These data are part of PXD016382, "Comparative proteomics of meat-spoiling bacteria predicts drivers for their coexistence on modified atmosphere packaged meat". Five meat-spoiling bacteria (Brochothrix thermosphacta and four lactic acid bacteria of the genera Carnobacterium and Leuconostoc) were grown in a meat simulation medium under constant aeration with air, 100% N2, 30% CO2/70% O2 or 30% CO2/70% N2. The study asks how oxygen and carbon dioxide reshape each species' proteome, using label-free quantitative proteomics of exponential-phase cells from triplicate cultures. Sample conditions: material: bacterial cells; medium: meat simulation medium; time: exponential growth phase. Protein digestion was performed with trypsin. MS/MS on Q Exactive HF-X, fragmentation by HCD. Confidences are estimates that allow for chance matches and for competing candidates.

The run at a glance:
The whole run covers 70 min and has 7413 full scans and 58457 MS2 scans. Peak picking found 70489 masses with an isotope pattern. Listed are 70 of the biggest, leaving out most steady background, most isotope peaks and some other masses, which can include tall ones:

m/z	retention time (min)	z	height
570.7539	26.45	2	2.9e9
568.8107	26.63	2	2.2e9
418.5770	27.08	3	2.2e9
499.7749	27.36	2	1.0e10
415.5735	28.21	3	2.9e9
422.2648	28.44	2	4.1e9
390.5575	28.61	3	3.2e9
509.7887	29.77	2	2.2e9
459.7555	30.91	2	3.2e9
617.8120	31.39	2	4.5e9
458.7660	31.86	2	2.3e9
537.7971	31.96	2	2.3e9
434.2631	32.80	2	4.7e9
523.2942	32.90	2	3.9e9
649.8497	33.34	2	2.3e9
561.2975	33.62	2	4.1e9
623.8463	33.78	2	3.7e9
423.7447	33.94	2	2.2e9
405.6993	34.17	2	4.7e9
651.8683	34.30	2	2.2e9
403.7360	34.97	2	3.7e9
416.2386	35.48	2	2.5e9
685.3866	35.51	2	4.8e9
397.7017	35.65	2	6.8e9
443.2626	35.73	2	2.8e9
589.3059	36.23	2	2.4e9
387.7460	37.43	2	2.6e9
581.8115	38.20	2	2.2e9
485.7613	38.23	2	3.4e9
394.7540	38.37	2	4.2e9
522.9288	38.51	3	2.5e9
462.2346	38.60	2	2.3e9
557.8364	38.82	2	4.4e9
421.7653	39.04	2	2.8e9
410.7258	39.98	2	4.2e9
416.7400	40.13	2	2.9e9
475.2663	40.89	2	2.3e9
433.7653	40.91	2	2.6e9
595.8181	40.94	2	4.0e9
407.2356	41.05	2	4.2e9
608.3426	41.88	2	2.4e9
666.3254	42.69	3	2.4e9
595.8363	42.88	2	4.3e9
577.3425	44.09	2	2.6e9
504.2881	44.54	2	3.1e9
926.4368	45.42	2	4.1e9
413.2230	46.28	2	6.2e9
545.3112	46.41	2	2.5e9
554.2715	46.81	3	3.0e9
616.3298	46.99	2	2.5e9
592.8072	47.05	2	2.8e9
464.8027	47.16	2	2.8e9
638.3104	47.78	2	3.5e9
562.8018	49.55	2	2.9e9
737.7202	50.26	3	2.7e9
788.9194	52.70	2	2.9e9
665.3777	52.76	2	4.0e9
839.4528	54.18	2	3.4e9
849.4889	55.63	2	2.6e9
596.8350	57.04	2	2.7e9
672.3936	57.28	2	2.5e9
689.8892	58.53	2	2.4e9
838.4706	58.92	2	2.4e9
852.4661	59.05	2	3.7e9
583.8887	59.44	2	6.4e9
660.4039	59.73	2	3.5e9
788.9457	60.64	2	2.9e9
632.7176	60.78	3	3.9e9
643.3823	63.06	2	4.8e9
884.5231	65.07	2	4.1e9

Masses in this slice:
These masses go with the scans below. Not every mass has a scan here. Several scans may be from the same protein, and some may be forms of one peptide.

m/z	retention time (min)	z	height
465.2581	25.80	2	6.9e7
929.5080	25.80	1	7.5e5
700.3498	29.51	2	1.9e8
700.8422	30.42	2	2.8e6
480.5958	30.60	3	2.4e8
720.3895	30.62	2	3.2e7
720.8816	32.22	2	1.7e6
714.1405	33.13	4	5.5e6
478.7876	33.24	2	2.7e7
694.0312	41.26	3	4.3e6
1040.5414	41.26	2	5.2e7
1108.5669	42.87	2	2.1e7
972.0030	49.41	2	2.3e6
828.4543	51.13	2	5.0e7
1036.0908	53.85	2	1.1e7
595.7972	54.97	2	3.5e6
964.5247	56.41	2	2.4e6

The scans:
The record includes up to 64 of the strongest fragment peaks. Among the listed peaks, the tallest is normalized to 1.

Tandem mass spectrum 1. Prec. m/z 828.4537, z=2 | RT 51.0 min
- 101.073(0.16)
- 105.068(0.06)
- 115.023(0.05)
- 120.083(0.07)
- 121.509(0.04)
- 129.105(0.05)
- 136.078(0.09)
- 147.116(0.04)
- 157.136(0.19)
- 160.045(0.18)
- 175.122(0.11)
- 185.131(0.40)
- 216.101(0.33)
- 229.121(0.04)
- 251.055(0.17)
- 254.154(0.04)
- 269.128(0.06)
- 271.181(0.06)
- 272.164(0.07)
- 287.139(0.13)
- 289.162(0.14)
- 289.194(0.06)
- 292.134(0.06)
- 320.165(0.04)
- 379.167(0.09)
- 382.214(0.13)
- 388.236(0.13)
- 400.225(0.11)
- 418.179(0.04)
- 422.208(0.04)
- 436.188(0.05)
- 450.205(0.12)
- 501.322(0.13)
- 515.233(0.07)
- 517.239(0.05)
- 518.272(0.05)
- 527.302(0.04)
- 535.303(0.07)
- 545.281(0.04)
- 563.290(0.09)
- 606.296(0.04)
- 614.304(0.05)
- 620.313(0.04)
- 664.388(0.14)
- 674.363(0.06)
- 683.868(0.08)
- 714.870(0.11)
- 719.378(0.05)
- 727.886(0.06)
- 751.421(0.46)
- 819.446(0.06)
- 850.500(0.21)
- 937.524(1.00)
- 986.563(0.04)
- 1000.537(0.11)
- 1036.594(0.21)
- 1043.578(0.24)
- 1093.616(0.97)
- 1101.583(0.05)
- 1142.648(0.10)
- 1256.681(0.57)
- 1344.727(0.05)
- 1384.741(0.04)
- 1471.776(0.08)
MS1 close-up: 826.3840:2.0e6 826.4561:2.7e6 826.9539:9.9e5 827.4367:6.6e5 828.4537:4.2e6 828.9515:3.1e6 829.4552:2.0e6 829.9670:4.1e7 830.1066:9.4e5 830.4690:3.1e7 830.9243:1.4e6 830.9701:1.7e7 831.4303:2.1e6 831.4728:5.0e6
Peptide call: IASQYGVSVSYLVNR
Confidence in the match: 0.99
From: Endopeptidase p60 (CNY62_03815, A0A1D2L2U8)
Peak labels: 101.07 [imm Q], 136.08 [imm Y], 157.14 [a2], 175.12 [y1], 185.13 [b2], 216.10 [int(SQ)], 254.15 [b3-H2O], 269.13 [int(ASQ-H2O)], 272.16 [b3], 287.14 [int(ASQ)], 292.13 [int(QY)], 320.17 [int(YGV)], 379.17 [int(SQY)], 382.21 [b4-H2O], 388.24 [y3], 400.23 [b4], 436.19 [int(SQYG)], 450.21 [int(ASQY)], 501.32 [y4], 545.28 [b5-H2O], 563.29 [b5], 620.31 [b6], 664.39 [y5], 683.87 [y12-H2O++], 719.38 [b7], 751.42 [y6], 819.45 [parent-H2O++], 937.52 [y8], 1036.59 [y9], 1093.62 [y10], 1256.68 [y11], 1384.74 [y12], 1471.78 [y13]

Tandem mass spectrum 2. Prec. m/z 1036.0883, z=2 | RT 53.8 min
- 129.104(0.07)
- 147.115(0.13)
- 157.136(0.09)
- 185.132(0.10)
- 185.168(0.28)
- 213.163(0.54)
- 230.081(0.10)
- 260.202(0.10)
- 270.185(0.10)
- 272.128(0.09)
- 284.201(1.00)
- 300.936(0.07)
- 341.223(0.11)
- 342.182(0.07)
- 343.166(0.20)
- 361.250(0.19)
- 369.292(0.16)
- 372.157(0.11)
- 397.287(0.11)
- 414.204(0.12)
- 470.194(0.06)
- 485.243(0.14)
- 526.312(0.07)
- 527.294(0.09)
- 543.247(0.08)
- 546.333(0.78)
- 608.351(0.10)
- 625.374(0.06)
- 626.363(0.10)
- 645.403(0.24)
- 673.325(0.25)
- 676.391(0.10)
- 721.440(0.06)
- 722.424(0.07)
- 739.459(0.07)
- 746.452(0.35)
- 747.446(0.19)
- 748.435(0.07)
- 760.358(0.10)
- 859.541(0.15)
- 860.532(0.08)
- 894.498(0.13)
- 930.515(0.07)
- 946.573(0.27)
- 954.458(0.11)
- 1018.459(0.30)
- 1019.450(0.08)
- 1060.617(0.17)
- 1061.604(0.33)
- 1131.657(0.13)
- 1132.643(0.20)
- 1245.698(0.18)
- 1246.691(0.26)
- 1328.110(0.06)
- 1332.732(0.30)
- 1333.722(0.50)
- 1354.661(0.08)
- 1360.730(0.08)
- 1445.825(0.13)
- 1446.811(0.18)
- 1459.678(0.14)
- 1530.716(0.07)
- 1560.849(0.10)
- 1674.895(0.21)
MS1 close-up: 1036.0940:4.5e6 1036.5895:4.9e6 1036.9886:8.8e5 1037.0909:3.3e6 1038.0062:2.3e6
Peptide call: LVALNN[Deamidated]LSNANSLTVGQTLK
Confidence in the match: 0.65
Other possibilities: LVALNNLSN[Deamidated]ANSLTVGQTLK (prob. 0.10); LVALN[Deamidated]NLSNANSLTVGQTLK (prob. 0.10); LVALNNLSNAN[Deamidated]SLTVGQTLK (prob. 0.05)
Same sequence; the site is what is uncertain.
From: Endopeptidase p60 (CNY62_03815, A0A1D2L2U8)
Peak labels (best match): 129.10 [y1-H2O], 147.12 [y1], 157.14 [int(AL-CO)], 185.13 [int(AL)], 185.17 [a2], 213.16 [b2], 230.08 [int(NN[Deamidated])], 260.20 [y2], 284.20 [b3], 343.17 [int(LNN[Deamidated])], 361.25 [y3], 369.29 [a4], 397.29 [b4], 414.20 [int(ALNN[Deamidated])], 546.33 [y5], 608.35 [b6-H2O], 626.36 [b6], 645.40 [y6], 721.44 [b7-H2O], 722.42 [b7-NH3], 746.45 [y7], 859.54 [y8], 894.50 [y17++], 946.57 [y9], 1060.62 [y10], 1131.66 [y11], 1245.70 [y12], 1246.69 [y12 M+1], 1332.73 [y13], 1445.83 [y14], 1560.85 [y15], 1674.90 [y16]

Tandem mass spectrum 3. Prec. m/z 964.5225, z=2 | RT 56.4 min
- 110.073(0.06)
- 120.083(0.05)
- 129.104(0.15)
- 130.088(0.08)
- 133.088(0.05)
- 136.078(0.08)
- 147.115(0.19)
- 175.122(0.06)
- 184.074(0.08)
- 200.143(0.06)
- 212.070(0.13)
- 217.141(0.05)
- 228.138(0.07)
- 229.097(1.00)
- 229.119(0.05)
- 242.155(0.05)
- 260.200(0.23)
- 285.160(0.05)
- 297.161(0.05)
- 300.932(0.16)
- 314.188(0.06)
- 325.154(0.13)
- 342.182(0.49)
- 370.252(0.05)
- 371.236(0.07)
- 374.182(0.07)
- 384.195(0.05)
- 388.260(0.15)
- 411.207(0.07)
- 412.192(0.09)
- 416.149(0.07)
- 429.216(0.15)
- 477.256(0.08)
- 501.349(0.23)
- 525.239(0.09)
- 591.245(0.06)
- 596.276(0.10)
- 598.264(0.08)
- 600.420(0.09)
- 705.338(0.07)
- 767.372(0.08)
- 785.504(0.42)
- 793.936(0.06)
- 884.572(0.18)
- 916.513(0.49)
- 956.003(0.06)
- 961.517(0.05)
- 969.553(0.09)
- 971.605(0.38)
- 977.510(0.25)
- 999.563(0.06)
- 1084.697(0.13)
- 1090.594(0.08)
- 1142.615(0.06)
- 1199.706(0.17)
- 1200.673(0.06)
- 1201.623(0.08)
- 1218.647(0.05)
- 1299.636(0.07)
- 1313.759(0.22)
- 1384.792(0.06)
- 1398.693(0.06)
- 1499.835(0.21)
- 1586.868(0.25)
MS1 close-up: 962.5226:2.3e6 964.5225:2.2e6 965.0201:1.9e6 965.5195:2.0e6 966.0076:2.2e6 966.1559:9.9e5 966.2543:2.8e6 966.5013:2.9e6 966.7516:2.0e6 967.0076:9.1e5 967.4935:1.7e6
Peptide call: NNLSN[Deamidated]ANDLSVGQVLQLK
Confidence in the match: 0.99
From: Endopeptidase p60 (CNY62_03815, A0A1D2L2U8)
Peak labels: 129.10 [y1-H2O], 130.09 [y1-NH3], 147.12 [y1], 200.14 [int(NL-CO)], 212.07 [b2-NH3], 228.14 [int(NL)], 229.10 [b2], 242.16 [int(LQ)], 260.20 [y2], 285.16 [int(VGQ)], 314.19 [a3], 325.15 [b3-NH3], 342.18 [b3], 370.25 [y3-H2O], 371.24 [y3-NH3], 388.26 [y3], 411.21 [b4-H2O], 412.19 [b4-NH3], 416.15 [int(N[Deamidated]AND)], 429.22 [b4], 501.35 [y4], 598.26 [b6-NH3], 600.42 [y5], 785.50 [y7], 793.94 [y15++], 884.57 [y8], 956.00 [parent-NH3++], 971.61 [y9], 1084.70 [y10], 1199.71 [y11], 1313.76 [y12], 1384.79 [y13], 1499.84 [y14], 1586.87 [y15]

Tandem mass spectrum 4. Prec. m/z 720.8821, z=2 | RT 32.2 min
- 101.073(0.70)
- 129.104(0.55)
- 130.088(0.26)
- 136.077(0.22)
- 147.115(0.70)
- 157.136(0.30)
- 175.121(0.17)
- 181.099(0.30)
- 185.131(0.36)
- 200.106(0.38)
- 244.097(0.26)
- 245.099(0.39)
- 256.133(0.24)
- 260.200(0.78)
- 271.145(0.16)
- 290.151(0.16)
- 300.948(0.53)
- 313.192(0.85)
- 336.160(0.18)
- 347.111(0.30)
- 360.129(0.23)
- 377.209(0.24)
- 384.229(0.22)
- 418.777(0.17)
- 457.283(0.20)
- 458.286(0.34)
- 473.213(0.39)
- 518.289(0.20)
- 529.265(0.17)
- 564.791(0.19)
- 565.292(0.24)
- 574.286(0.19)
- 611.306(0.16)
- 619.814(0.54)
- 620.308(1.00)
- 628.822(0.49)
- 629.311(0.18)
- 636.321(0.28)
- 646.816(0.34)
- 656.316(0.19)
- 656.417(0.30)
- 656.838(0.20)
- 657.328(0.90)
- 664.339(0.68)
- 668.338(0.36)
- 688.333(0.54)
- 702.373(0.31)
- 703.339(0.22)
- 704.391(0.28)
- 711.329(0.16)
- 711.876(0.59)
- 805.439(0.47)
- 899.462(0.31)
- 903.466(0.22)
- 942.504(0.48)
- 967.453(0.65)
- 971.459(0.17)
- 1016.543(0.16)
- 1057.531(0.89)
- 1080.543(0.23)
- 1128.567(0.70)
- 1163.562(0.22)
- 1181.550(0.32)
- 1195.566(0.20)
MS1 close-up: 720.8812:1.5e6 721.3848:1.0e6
Peptide call: IAQAN[Deamidated]HTSVEELK
Confidence in the match: 0.99
From: Endopeptidase p60 (CNY62_03815, A0A1D2L2U8)
Peak labels: 101.07 [imm Q], 129.10 [y1-H2O], 130.09 [y1-NH3], 147.12 [y1], 157.14 [a2], 185.13 [b2], 200.11 [int(AQ)], 260.20 [y2], 271.15 [int(AQA)], 313.19 [b3], 384.23 [b4], 518.29 [y4], 529.27 [y9++], 564.79 [y10++], 565.29 [y10++ M+1], 619.81 [y11-H2O++], 620.31 [y11-NH3++], 628.82 [y11++], 636.32 [b6], 664.34 [y12++], 704.39 [y6], 711.88 [parent-H2O++], 805.44 [y7], 942.50 [y8], 1057.53 [y9], 1128.57 [y10], 1163.56 [b11-H2O], 1181.55 [b11]

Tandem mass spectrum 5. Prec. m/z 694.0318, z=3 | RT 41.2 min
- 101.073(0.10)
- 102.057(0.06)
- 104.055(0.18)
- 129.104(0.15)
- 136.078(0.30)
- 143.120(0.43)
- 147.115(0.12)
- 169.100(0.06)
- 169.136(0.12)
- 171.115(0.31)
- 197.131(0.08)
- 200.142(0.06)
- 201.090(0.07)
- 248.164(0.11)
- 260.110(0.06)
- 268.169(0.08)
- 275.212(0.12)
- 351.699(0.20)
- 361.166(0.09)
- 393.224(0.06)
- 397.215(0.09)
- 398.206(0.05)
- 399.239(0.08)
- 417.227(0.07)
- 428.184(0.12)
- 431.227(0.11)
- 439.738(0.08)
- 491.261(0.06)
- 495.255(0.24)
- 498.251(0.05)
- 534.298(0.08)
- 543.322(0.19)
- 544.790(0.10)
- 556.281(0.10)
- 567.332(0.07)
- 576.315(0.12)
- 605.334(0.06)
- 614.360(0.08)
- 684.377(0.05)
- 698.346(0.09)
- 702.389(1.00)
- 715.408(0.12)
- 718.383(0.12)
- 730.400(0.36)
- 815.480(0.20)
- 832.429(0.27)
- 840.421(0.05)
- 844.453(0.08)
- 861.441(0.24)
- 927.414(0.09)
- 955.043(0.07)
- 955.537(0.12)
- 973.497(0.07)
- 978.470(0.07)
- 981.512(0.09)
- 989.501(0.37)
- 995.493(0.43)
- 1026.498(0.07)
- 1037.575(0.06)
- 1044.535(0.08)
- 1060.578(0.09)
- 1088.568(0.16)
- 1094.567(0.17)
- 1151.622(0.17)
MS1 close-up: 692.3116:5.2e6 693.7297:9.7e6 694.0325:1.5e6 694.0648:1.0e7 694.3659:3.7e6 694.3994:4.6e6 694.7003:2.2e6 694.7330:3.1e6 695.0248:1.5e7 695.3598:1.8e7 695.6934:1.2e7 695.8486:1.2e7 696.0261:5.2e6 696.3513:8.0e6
Peptide call: AAPVAEETAPVAEETAPVAEK
Confidence in the match: 0.90
From: Endopeptidase p60 (CNY62_03815, A0A1D2L2U8)
Peak labels: 102.06 [imm E], 129.10 [y1-H2O], 147.12 [y1], 543.32 [y5], 614.36 [y6], 715.41 [y7], 840.42 [b9], 844.45 [y8], 973.50 [y9], 1044.54 [y10]
Likely interfering peptide: LERPAYMQVYNNEQVTK (3+, m/z 695.03): 248.16 [y2], 399.24 [b3], 567.33 [b5], 718.38 [y6], 730.40 [b6], 832.43 [y7], 861.44 [b7], 989.50 [b8], 995.49 [y8], 1088.57 [b9], 1094.57 [y9]

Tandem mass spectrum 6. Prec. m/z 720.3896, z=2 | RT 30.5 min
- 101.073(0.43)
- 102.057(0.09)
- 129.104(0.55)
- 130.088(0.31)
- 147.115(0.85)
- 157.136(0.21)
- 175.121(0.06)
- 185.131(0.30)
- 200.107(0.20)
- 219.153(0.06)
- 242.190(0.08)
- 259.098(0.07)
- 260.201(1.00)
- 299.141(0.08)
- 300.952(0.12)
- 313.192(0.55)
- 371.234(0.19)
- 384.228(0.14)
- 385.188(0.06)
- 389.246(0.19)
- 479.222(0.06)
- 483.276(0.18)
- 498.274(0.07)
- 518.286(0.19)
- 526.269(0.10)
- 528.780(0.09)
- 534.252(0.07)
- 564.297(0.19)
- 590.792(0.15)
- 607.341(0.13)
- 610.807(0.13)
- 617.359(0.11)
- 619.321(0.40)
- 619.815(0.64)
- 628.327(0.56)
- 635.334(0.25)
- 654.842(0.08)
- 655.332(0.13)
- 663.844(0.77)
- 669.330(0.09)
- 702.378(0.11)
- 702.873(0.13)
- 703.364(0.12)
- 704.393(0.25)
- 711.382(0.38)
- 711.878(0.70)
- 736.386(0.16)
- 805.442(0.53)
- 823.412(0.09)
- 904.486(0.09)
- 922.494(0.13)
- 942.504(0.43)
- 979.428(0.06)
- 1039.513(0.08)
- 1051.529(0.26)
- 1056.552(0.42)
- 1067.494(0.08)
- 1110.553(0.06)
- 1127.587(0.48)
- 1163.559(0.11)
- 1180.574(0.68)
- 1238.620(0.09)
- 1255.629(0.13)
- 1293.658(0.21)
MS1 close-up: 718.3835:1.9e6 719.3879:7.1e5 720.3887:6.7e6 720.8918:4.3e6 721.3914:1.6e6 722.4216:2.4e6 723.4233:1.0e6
Relative to scan 4, this peptide measures about 0.99 Da lighter. The peaks in common include that scan's b3, b4, y1, y2, y4, y6, y7 and y8. Shifted by that mass, divided by the ion's charge: that scan's b6 to 635.33, b11 to 1180.57, y9 to 1056.55, y9++ to 528.78, y10 to 1127.59.
Peptide call: IAQANHTSVEELK
Confidence in the match: 0.99
From: Endopeptidase p60 (CNY62_03815, A0A1D2L2U8)
Peak labels: 101.07 [imm Q], 102.06 [imm E], 129.10 [y1-H2O], 130.09 [y1-NH3], 147.12 [y1], 157.14 [a2], 185.13 [b2], 200.11 [int(AQ)], 242.19 [y2-H2O], 259.10 [int(EE)], 260.20 [y2], 313.19 [b3], 371.23 [y3-H2O], 384.23 [b4], 385.19 [int(AQAN)], 389.25 [y3], 498.27 [b5], 518.29 [y4], 526.27 [b10++], 528.78 [y9++], 564.30 [y10++], 590.79 [b11++], 607.34 [a6], 617.36 [y5], 619.32 [y11-H2O++], 619.82 [y11-NH3++], 628.33 [y11++], 635.33 [b6], 654.84 [y12-H2O++], 655.33 [y12-NH3++], 663.84 [y12++], 704.39 [y6], 711.38 [parent-H2O++], 711.88 [parent-NH3++], 736.39 [b7], 805.44 [y7], 823.41 [b8], 904.49 [b9-H2O], 922.49 [b9], 942.50 [y8], 1039.51 [y9-NH3], 1051.53 [b10], 1056.55 [y9], 1110.55 [y10-NH3], 1127.59 [y10], 1163.56 [b11-NH3], 1180.57 [b11], 1238.62 [y11-NH3], 1293.66 [b12]

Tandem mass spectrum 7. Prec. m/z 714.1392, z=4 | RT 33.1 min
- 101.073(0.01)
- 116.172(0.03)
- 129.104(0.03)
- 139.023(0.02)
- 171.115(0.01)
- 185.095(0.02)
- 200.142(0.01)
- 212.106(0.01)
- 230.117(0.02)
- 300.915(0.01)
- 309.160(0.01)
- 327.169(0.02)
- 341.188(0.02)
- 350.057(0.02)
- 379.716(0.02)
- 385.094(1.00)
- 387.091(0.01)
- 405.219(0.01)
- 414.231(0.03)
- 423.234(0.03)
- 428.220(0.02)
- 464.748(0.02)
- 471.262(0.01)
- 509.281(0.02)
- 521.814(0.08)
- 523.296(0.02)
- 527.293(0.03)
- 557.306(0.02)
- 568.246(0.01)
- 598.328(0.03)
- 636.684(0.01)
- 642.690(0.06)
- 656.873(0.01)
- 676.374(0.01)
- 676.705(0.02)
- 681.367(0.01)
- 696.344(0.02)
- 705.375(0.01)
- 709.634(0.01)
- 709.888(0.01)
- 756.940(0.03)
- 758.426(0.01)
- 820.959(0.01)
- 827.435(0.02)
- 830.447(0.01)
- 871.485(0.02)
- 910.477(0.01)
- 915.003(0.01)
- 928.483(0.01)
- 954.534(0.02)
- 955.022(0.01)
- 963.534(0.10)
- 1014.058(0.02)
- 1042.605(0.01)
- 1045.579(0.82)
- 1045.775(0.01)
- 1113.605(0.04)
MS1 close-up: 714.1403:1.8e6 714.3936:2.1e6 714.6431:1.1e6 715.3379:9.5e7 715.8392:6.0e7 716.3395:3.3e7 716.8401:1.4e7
Peptide call: PTQTVATQTPSTQTVAKPSVSASTHTVK
Confidence in the match: 0.90
From: Endopeptidase p60 (CNY62_03815, A0A1D2L2U8)
Peak labels: 101.07 [imm Q], 129.10 [y1-H2O], 171.12 [a2], 309.16 [b3-H2O], 327.17 [b3], 428.22 [b4], 509.28 [b5-H2O], 527.29 [b5], 557.31 [y11++], 598.33 [b6], 642.69 [y19+++], 656.87 [y13++], 676.37 [y20+++], 676.71 [y20+++ M+1], 681.37 [b7-H2O], 709.63 [parent-H2O++++], 709.89 [parent-NH3++++], 756.94 [y15++], 820.96 [y16++], 827.44 [b8], 830.45 [y8], 871.49 [y17++], 910.48 [b9-H2O], 915.00 [y18++], 928.48 [b9], 954.53 [y19-H2O++], 955.02 [y19-NH3++], 963.53 [y19++], 1014.06 [y20++], 1113.61 [y11]

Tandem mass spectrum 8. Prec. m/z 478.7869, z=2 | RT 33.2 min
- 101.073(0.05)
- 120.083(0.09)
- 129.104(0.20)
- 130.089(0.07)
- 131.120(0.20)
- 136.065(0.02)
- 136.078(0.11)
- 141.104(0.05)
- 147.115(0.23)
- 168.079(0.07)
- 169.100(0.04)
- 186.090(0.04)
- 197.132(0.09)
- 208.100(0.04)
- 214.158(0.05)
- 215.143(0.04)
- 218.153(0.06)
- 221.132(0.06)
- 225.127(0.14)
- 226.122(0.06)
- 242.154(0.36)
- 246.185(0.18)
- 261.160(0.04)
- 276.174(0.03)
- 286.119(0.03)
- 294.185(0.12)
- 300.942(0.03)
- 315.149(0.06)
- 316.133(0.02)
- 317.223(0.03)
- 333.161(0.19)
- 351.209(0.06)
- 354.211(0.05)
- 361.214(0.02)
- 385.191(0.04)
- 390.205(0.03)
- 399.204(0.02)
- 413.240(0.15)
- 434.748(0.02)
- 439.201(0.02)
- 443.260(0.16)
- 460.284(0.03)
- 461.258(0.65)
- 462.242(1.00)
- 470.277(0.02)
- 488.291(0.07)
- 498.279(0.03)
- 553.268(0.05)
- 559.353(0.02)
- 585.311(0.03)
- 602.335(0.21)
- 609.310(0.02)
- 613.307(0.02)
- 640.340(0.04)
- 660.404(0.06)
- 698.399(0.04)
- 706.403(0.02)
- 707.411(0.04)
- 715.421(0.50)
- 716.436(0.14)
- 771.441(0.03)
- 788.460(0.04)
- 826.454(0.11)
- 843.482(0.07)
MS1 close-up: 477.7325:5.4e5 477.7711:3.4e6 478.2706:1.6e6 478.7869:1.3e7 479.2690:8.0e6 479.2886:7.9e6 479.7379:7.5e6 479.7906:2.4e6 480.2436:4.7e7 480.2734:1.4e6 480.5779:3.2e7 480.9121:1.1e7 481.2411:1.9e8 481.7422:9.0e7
Peptide call: IQINGNVAK
Confidence in the match: 0.99
From: RQC P-site tRNA stabilizing factor (hslR, A0A1D2L6X0)
Peak labels: 101.07 [imm Q], 129.10 [y1-H2O], 130.09 [y1-NH3], 147.12 [y1], 214.16 [a2], 218.15 [y2], 225.13 [b2-NH3], 242.15 [b2], 286.12 [int(NGN)], 317.22 [y3], 385.19 [int(NGNV)], 399.20 [int(INGN)], 470.28 [parent-NH3++], 488.29 [y5], 585.31 [y6-NH3], 602.34 [y6], 698.40 [y7-NH3], 715.42 [y7], 826.45 [y8-NH3], 843.48 [y8]

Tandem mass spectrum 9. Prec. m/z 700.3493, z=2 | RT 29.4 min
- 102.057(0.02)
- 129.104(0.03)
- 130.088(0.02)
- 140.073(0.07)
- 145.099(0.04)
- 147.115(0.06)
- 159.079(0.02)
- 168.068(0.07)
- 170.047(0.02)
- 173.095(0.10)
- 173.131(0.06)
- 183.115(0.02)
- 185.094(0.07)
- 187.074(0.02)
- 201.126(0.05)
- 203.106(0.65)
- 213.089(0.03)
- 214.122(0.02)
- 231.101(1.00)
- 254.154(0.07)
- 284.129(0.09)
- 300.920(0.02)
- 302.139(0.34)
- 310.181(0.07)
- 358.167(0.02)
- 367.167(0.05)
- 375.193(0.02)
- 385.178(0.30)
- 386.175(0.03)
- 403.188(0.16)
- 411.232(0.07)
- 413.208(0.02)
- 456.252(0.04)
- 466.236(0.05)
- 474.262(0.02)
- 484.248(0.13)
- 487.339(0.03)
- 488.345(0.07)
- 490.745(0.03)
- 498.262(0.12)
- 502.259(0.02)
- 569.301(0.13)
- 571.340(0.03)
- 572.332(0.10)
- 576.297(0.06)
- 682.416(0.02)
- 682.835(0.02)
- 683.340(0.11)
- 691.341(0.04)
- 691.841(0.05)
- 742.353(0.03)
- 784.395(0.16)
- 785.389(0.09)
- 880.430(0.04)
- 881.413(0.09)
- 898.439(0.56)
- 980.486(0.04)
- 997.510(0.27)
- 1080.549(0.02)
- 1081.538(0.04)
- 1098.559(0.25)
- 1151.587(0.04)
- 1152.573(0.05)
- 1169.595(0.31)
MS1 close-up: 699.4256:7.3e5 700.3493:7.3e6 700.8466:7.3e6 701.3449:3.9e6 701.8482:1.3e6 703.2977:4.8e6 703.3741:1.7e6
Peptide call: TEATVNTNASTYK
Confidence in the match: 0.99
From: Endopeptidase p60 (CNY62_03815, A0A1D2L2U8)
Peak labels: 102.06 [imm E], 129.10 [y1-H2O], 130.09 [y1-NH3], 145.10 [int(AT-CO)], 147.12 [y1], 159.08 [int(AS)], 173.10 [int(AT)], 173.13 [int(TV-CO)], 183.12 [int(TV-H2O)], 201.13 [int(TV)], 203.11 [a2], 213.09 [b2-H2O], 214.12 [int(VN)], 231.10 [b2], 284.13 [b3-H2O], 302.14 [b3], 310.18 [y2], 375.19 [a4], 385.18 [b4-H2O], 403.19 [b4], 411.23 [y3], 474.26 [a5], 484.25 [b5-H2O], 490.75 [y9-NH3++], 498.26 [y4], 502.26 [b5], 569.30 [y5], 576.30 [y11-H2O++], 683.34 [y6], 691.34 [parent-H2O++], 691.84 [parent-NH3++], 784.40 [y7], 880.43 [y8-H2O], 881.41 [y8-NH3], 898.44 [y8], 980.49 [y9-NH3], 997.51 [y9], 1080.55 [y10-H2O], 1081.54 [y10-NH3], 1098.56 [y10], 1151.59 [y11-H2O], 1152.57 [y11-NH3], 1169.60 [y11]

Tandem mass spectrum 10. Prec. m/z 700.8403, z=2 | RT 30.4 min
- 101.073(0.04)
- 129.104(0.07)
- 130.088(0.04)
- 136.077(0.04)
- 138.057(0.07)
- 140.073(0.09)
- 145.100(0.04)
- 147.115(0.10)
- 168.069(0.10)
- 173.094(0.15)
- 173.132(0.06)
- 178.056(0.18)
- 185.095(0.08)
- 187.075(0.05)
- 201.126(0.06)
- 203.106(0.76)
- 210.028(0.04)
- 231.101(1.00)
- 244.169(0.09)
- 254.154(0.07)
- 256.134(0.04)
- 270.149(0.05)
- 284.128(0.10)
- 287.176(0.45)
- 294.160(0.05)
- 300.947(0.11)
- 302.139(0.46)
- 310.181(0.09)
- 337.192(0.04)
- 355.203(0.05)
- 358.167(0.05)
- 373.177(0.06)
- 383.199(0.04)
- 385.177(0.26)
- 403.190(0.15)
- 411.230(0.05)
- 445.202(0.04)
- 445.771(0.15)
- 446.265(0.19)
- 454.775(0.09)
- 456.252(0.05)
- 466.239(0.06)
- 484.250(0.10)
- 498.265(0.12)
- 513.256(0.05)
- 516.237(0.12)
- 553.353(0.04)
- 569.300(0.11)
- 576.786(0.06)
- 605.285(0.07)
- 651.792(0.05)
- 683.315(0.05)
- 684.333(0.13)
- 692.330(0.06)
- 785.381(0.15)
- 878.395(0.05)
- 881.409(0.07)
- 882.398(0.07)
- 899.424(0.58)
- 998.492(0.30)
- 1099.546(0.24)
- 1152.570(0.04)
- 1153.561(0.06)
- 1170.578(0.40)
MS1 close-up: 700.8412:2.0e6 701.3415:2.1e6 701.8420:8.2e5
Relative to scan 9, this peptide measures about 0.98 Da heavier. Recurring here: that scan's b2, b3, b4, y1, y2, y3, y4 and y5. Moved by the same mass: scan 9's y6 to 684.33, y7 to 785.38, y8 to 899.42, y9 to 998.49, y10 to 1099.55.
Peptide call: TEATVNTN[Deamidated]ASTYK
Confidence in the match: 0.99
From: Endopeptidase p60 (CNY62_03815, A0A1D2L2U8)
Peak labels: 129.10 [y1-H2O], 130.09 [y1-NH3], 136.08 [imm Y], 145.10 [int(AT-CO)], 147.12 [y1], 173.09 [int(AT)], 173.13 [int(TV-CO)], 187.08 [int(N[Deamidated]A)], 201.13 [int(TV)], 203.11 [a2], 231.10 [b2], 284.13 [b3-H2O], 302.14 [b3], 310.18 [y2], 385.18 [b4-H2O], 403.19 [b4], 411.23 [y3], 484.25 [b5-H2O], 498.27 [y4], 569.30 [y5], 576.79 [y11-H2O++], 684.33 [y6], 692.33 [parent-NH3++], 785.38 [y7], 881.41 [y8-H2O], 882.40 [y8-NH3], 899.42 [y8], 998.49 [y9], 1099.55 [y10], 1152.57 [y11-H2O], 1153.56 [y11-NH3], 1170.58 [y11]

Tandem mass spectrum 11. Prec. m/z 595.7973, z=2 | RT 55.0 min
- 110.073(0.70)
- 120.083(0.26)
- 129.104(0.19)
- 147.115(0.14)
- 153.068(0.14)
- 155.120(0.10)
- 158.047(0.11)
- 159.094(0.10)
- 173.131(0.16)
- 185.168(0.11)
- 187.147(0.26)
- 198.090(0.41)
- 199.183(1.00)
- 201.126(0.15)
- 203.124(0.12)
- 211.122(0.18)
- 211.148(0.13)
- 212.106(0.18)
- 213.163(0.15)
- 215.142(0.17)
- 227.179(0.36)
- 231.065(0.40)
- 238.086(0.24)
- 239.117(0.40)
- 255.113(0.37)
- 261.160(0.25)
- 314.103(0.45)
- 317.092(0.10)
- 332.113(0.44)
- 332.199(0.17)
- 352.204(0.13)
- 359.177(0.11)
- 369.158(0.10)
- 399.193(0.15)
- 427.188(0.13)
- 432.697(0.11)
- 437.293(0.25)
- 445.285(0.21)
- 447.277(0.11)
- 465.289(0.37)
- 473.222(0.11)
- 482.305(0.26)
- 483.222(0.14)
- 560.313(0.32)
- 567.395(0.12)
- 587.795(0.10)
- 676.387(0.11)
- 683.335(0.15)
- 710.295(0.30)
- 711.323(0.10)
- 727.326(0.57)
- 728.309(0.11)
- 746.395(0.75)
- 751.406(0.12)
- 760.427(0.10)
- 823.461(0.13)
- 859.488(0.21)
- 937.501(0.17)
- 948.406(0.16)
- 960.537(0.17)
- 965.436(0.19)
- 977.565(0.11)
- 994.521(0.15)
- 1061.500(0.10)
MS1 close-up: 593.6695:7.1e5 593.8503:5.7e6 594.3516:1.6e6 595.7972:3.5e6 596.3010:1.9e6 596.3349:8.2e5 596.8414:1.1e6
Peptide call: N[Deamidated]DTLWDLANK
Confidence in the match: 0.98
From: Endopeptidase p60 (CNY62_03815, A0A1D2L2U8)
Peak labels: 129.10 [y1-H2O], 147.12 [y1], 159.09 [imm W], 231.07 [b2], 261.16 [y2], 314.10 [b3-H2O], 332.11 [b3], 332.20 [y3], 427.19 [b4-H2O], 445.29 [y4], 560.31 [y5], 746.40 [y6], 859.49 [y7], 960.54 [y8]

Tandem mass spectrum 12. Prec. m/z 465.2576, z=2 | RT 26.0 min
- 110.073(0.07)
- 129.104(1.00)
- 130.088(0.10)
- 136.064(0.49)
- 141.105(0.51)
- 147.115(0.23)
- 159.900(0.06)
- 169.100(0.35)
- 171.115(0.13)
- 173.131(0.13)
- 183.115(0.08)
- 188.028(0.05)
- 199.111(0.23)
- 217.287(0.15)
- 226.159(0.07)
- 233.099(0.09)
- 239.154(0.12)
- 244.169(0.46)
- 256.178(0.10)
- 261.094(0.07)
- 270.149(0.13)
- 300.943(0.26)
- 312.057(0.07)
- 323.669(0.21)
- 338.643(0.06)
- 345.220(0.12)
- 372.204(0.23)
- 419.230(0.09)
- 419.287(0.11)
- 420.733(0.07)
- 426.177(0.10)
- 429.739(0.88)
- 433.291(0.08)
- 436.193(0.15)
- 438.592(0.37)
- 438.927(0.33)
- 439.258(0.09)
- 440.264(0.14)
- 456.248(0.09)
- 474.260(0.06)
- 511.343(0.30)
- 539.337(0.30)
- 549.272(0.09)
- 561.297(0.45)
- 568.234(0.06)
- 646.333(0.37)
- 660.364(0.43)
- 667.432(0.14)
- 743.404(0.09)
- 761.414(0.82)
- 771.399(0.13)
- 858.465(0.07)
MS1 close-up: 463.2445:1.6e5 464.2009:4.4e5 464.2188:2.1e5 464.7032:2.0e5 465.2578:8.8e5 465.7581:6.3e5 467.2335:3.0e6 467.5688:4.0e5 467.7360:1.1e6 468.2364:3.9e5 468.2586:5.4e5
Peptide call: APTVSETPK
Confidence in the match: 0.99
From: Endopeptidase p60 (CNY62_03815, A0A1D2L2U8)
Peak labels: 129.10 [y1-H2O], 130.09 [y1-NH3], 141.11 [a2], 147.12 [y1], 169.10 [b2], 171.12 [int(PT-CO)], 199.11 [int(PT)], 226.16 [y2-H2O], 244.17 [y2], 270.15 [b3], 345.22 [y3], 372.20 [y7-H2O++], 420.73 [y8-H2O++], 429.74 [y8++], 456.25 [b5], 474.26 [y4], 561.30 [y5], 660.36 [y6], 743.40 [y7-H2O], 761.41 [y7], 858.47 [y8]

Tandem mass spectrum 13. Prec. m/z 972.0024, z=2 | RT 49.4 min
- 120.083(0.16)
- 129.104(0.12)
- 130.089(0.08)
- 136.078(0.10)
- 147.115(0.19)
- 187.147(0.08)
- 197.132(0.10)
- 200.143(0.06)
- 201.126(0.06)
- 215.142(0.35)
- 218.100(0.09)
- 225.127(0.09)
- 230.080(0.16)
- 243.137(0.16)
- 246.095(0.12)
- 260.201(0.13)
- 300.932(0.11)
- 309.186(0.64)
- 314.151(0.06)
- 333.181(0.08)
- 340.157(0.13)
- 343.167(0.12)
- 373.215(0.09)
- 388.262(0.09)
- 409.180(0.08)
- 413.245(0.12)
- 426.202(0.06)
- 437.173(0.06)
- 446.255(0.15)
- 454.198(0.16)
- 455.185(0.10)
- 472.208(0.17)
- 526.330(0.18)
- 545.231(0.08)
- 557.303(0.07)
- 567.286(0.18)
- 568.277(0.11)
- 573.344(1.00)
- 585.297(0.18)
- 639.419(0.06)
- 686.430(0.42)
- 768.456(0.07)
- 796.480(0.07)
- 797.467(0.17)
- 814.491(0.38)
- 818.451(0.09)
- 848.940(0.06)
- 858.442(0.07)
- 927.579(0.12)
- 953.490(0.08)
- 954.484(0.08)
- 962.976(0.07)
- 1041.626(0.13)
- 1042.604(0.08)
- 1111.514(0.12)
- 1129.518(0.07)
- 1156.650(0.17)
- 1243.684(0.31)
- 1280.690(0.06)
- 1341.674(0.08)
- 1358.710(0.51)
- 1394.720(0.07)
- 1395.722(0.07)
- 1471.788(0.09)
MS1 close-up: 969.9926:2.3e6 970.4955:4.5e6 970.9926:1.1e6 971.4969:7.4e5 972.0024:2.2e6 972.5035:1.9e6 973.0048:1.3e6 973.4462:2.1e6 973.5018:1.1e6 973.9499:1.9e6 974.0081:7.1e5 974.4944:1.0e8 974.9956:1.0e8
Peptide call: EIN[Deamidated]NLDSDNIQIGQQLK
Confidence in the match: 0.90
Other possibilities: EINN[Deamidated]LDSDNIQIGQQLK (prob. 0.05)
Same sequence; the site is what is uncertain.
From: Endopeptidase p60 (CNY62_03815, A0A1D2L2U8)
Peak labels (best match): 129.10 [y1-H2O], 130.09 [y1-NH3], 147.12 [y1], 215.14 [a2], 225.13 [b2-H2O], 230.08 [int(N[Deamidated]N)], 243.14 [b2], 260.20 [y2], 314.15 [int(GQQ)], 340.16 [b3-H2O], 343.17 [int(IN[Deamidated]N)], 388.26 [y3], 454.20 [b4-H2O], 455.19 [b4-NH3], 472.21 [b4], 557.30 [a5], 567.29 [b5-H2O], 573.34 [y5], 585.30 [b5], 686.43 [y6], 797.47 [y7-NH3], 814.49 [y7], 927.58 [y8], 1041.63 [y9], 1111.51 [b10-H2O], 1129.52 [b10], 1156.65 [y10], 1243.68 [y11], 1341.67 [y12-NH3], 1358.71 [y12], 1471.79 [y13]

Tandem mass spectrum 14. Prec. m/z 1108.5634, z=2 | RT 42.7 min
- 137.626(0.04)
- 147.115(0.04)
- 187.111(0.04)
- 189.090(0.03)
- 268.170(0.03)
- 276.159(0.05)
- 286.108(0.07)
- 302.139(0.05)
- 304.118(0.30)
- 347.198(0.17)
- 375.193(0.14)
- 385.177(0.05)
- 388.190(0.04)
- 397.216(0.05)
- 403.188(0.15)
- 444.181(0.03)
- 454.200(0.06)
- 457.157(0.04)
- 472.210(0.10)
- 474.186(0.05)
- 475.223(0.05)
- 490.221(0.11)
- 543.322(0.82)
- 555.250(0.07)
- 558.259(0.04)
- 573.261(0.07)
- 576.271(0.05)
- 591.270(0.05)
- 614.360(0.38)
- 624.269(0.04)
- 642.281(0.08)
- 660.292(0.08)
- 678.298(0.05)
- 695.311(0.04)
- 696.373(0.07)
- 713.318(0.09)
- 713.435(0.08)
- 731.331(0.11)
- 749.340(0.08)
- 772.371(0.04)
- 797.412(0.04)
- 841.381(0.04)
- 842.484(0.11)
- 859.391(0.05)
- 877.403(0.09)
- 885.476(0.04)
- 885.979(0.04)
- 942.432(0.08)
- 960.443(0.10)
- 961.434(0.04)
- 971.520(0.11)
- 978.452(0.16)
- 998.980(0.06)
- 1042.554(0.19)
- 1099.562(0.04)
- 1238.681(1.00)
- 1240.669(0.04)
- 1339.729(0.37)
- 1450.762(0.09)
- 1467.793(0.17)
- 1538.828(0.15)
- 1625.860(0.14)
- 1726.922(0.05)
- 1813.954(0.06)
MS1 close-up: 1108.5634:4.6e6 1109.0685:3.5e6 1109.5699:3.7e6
Peptide call: TSDVSTSAQTPVAEEVAPVAEK
Confidence in the match: 0.99
From: Endopeptidase p60 (CNY62_03815, A0A1D2L2U8)
Peak labels: 147.12 [y1], 187.11 [int(VS)], 189.09 [b2], 268.17 [int(PVA)], 276.16 [y2], 286.11 [b3-H2O], 302.14 [int(SDV)], 304.12 [b3], 347.20 [y3], 375.19 [a4], 385.18 [b4-H2O], 388.19 [int(TSAQ)], 397.22 [int(PVAE)], 403.19 [b4], 472.21 [b5-H2O], 490.22 [b5], 543.32 [y5], 573.26 [b6-H2O], 591.27 [b6], 614.36 [y6], 660.29 [b7-H2O], 678.30 [b7], 713.44 [y7], 731.33 [b8-H2O], 749.34 [b8], 859.39 [b9-H2O], 877.40 [b9], 960.44 [b10-H2O], 961.43 [b10-NH3], 971.52 [y9], 978.45 [b10], 1042.55 [y10], 1099.56 [parent-H2O++], 1238.68 [y12], 1339.73 [y13], 1450.76 [y14-NH3], 1467.79 [y14], 1538.83 [y15], 1625.86 [y16], 1726.92 [y17], 1813.95 [y18]

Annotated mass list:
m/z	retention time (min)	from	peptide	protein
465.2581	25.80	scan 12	APTVSETPK	Endopeptidase p60 (A0A1D2L2U8)
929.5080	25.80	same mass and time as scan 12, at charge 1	APTVSETPK	Endopeptidase p60 (A0A1D2L2U8)
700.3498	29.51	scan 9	TEATVNTNASTYK	Endopeptidase p60 (A0A1D2L2U8)
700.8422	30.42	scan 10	TEATVNTN[Deamidated]ASTYK	Endopeptidase p60 (A0A1D2L2U8)
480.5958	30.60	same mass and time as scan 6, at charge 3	IAQANHTSVEELK	Endopeptidase p60 (A0A1D2L2U8)
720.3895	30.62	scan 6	IAQANHTSVEELK	Endopeptidase p60 (A0A1D2L2U8)
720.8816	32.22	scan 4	IAQAN[Deamidated]HTSVEELK	Endopeptidase p60 (A0A1D2L2U8)
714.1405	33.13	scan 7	PTQTVATQTPSTQTVAKPSVSASTHTVK	Endopeptidase p60 (A0A1D2L2U8)
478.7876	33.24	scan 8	IQINGNVAK	hslR
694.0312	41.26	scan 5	AAPVAEETAPVAEETAPVAEK	Endopeptidase p60 (A0A1D2L2U8)
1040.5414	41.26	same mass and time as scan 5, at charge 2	AAPVAEETAPVAEETAPVAEK	Endopeptidase p60 (A0A1D2L2U8)
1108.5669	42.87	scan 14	TSDVSTSAQTPVAEEVAPVAEK	Endopeptidase p60 (A0A1D2L2U8)
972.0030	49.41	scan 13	EIN[Deamidated]NLDSDNIQIGQQLK (site uncertain)	Endopeptidase p60 (A0A1D2L2U8)
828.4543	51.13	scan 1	IASQYGVSVSYLVNR	Endopeptidase p60 (A0A1D2L2U8)
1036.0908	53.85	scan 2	LVALNN[Deamidated]LSNANSLTVGQTLK (site uncertain)	Endopeptidase p60 (A0A1D2L2U8)
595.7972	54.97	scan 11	N[Deamidated]DTLWDLANK	Endopeptidase p60 (A0A1D2L2U8)
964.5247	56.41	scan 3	NNLSN[Deamidated]ANDLSVGQVLQLK	Endopeptidase p60 (A0A1D2L2U8)

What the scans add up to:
- Scans 1, 2, 3, 4, 5, 6, 7, 9, 10, 11, 12, 13 and 14: 11 peptides of Endopeptidase p60 (CNY62_03815, A0A1D2L2U8). These scans cover residues 35-44, 54-70, 89-101, 135-156, 171-191, 282-290, 300-312, 333-352, 367-394 and 402-434 of its 593 residues.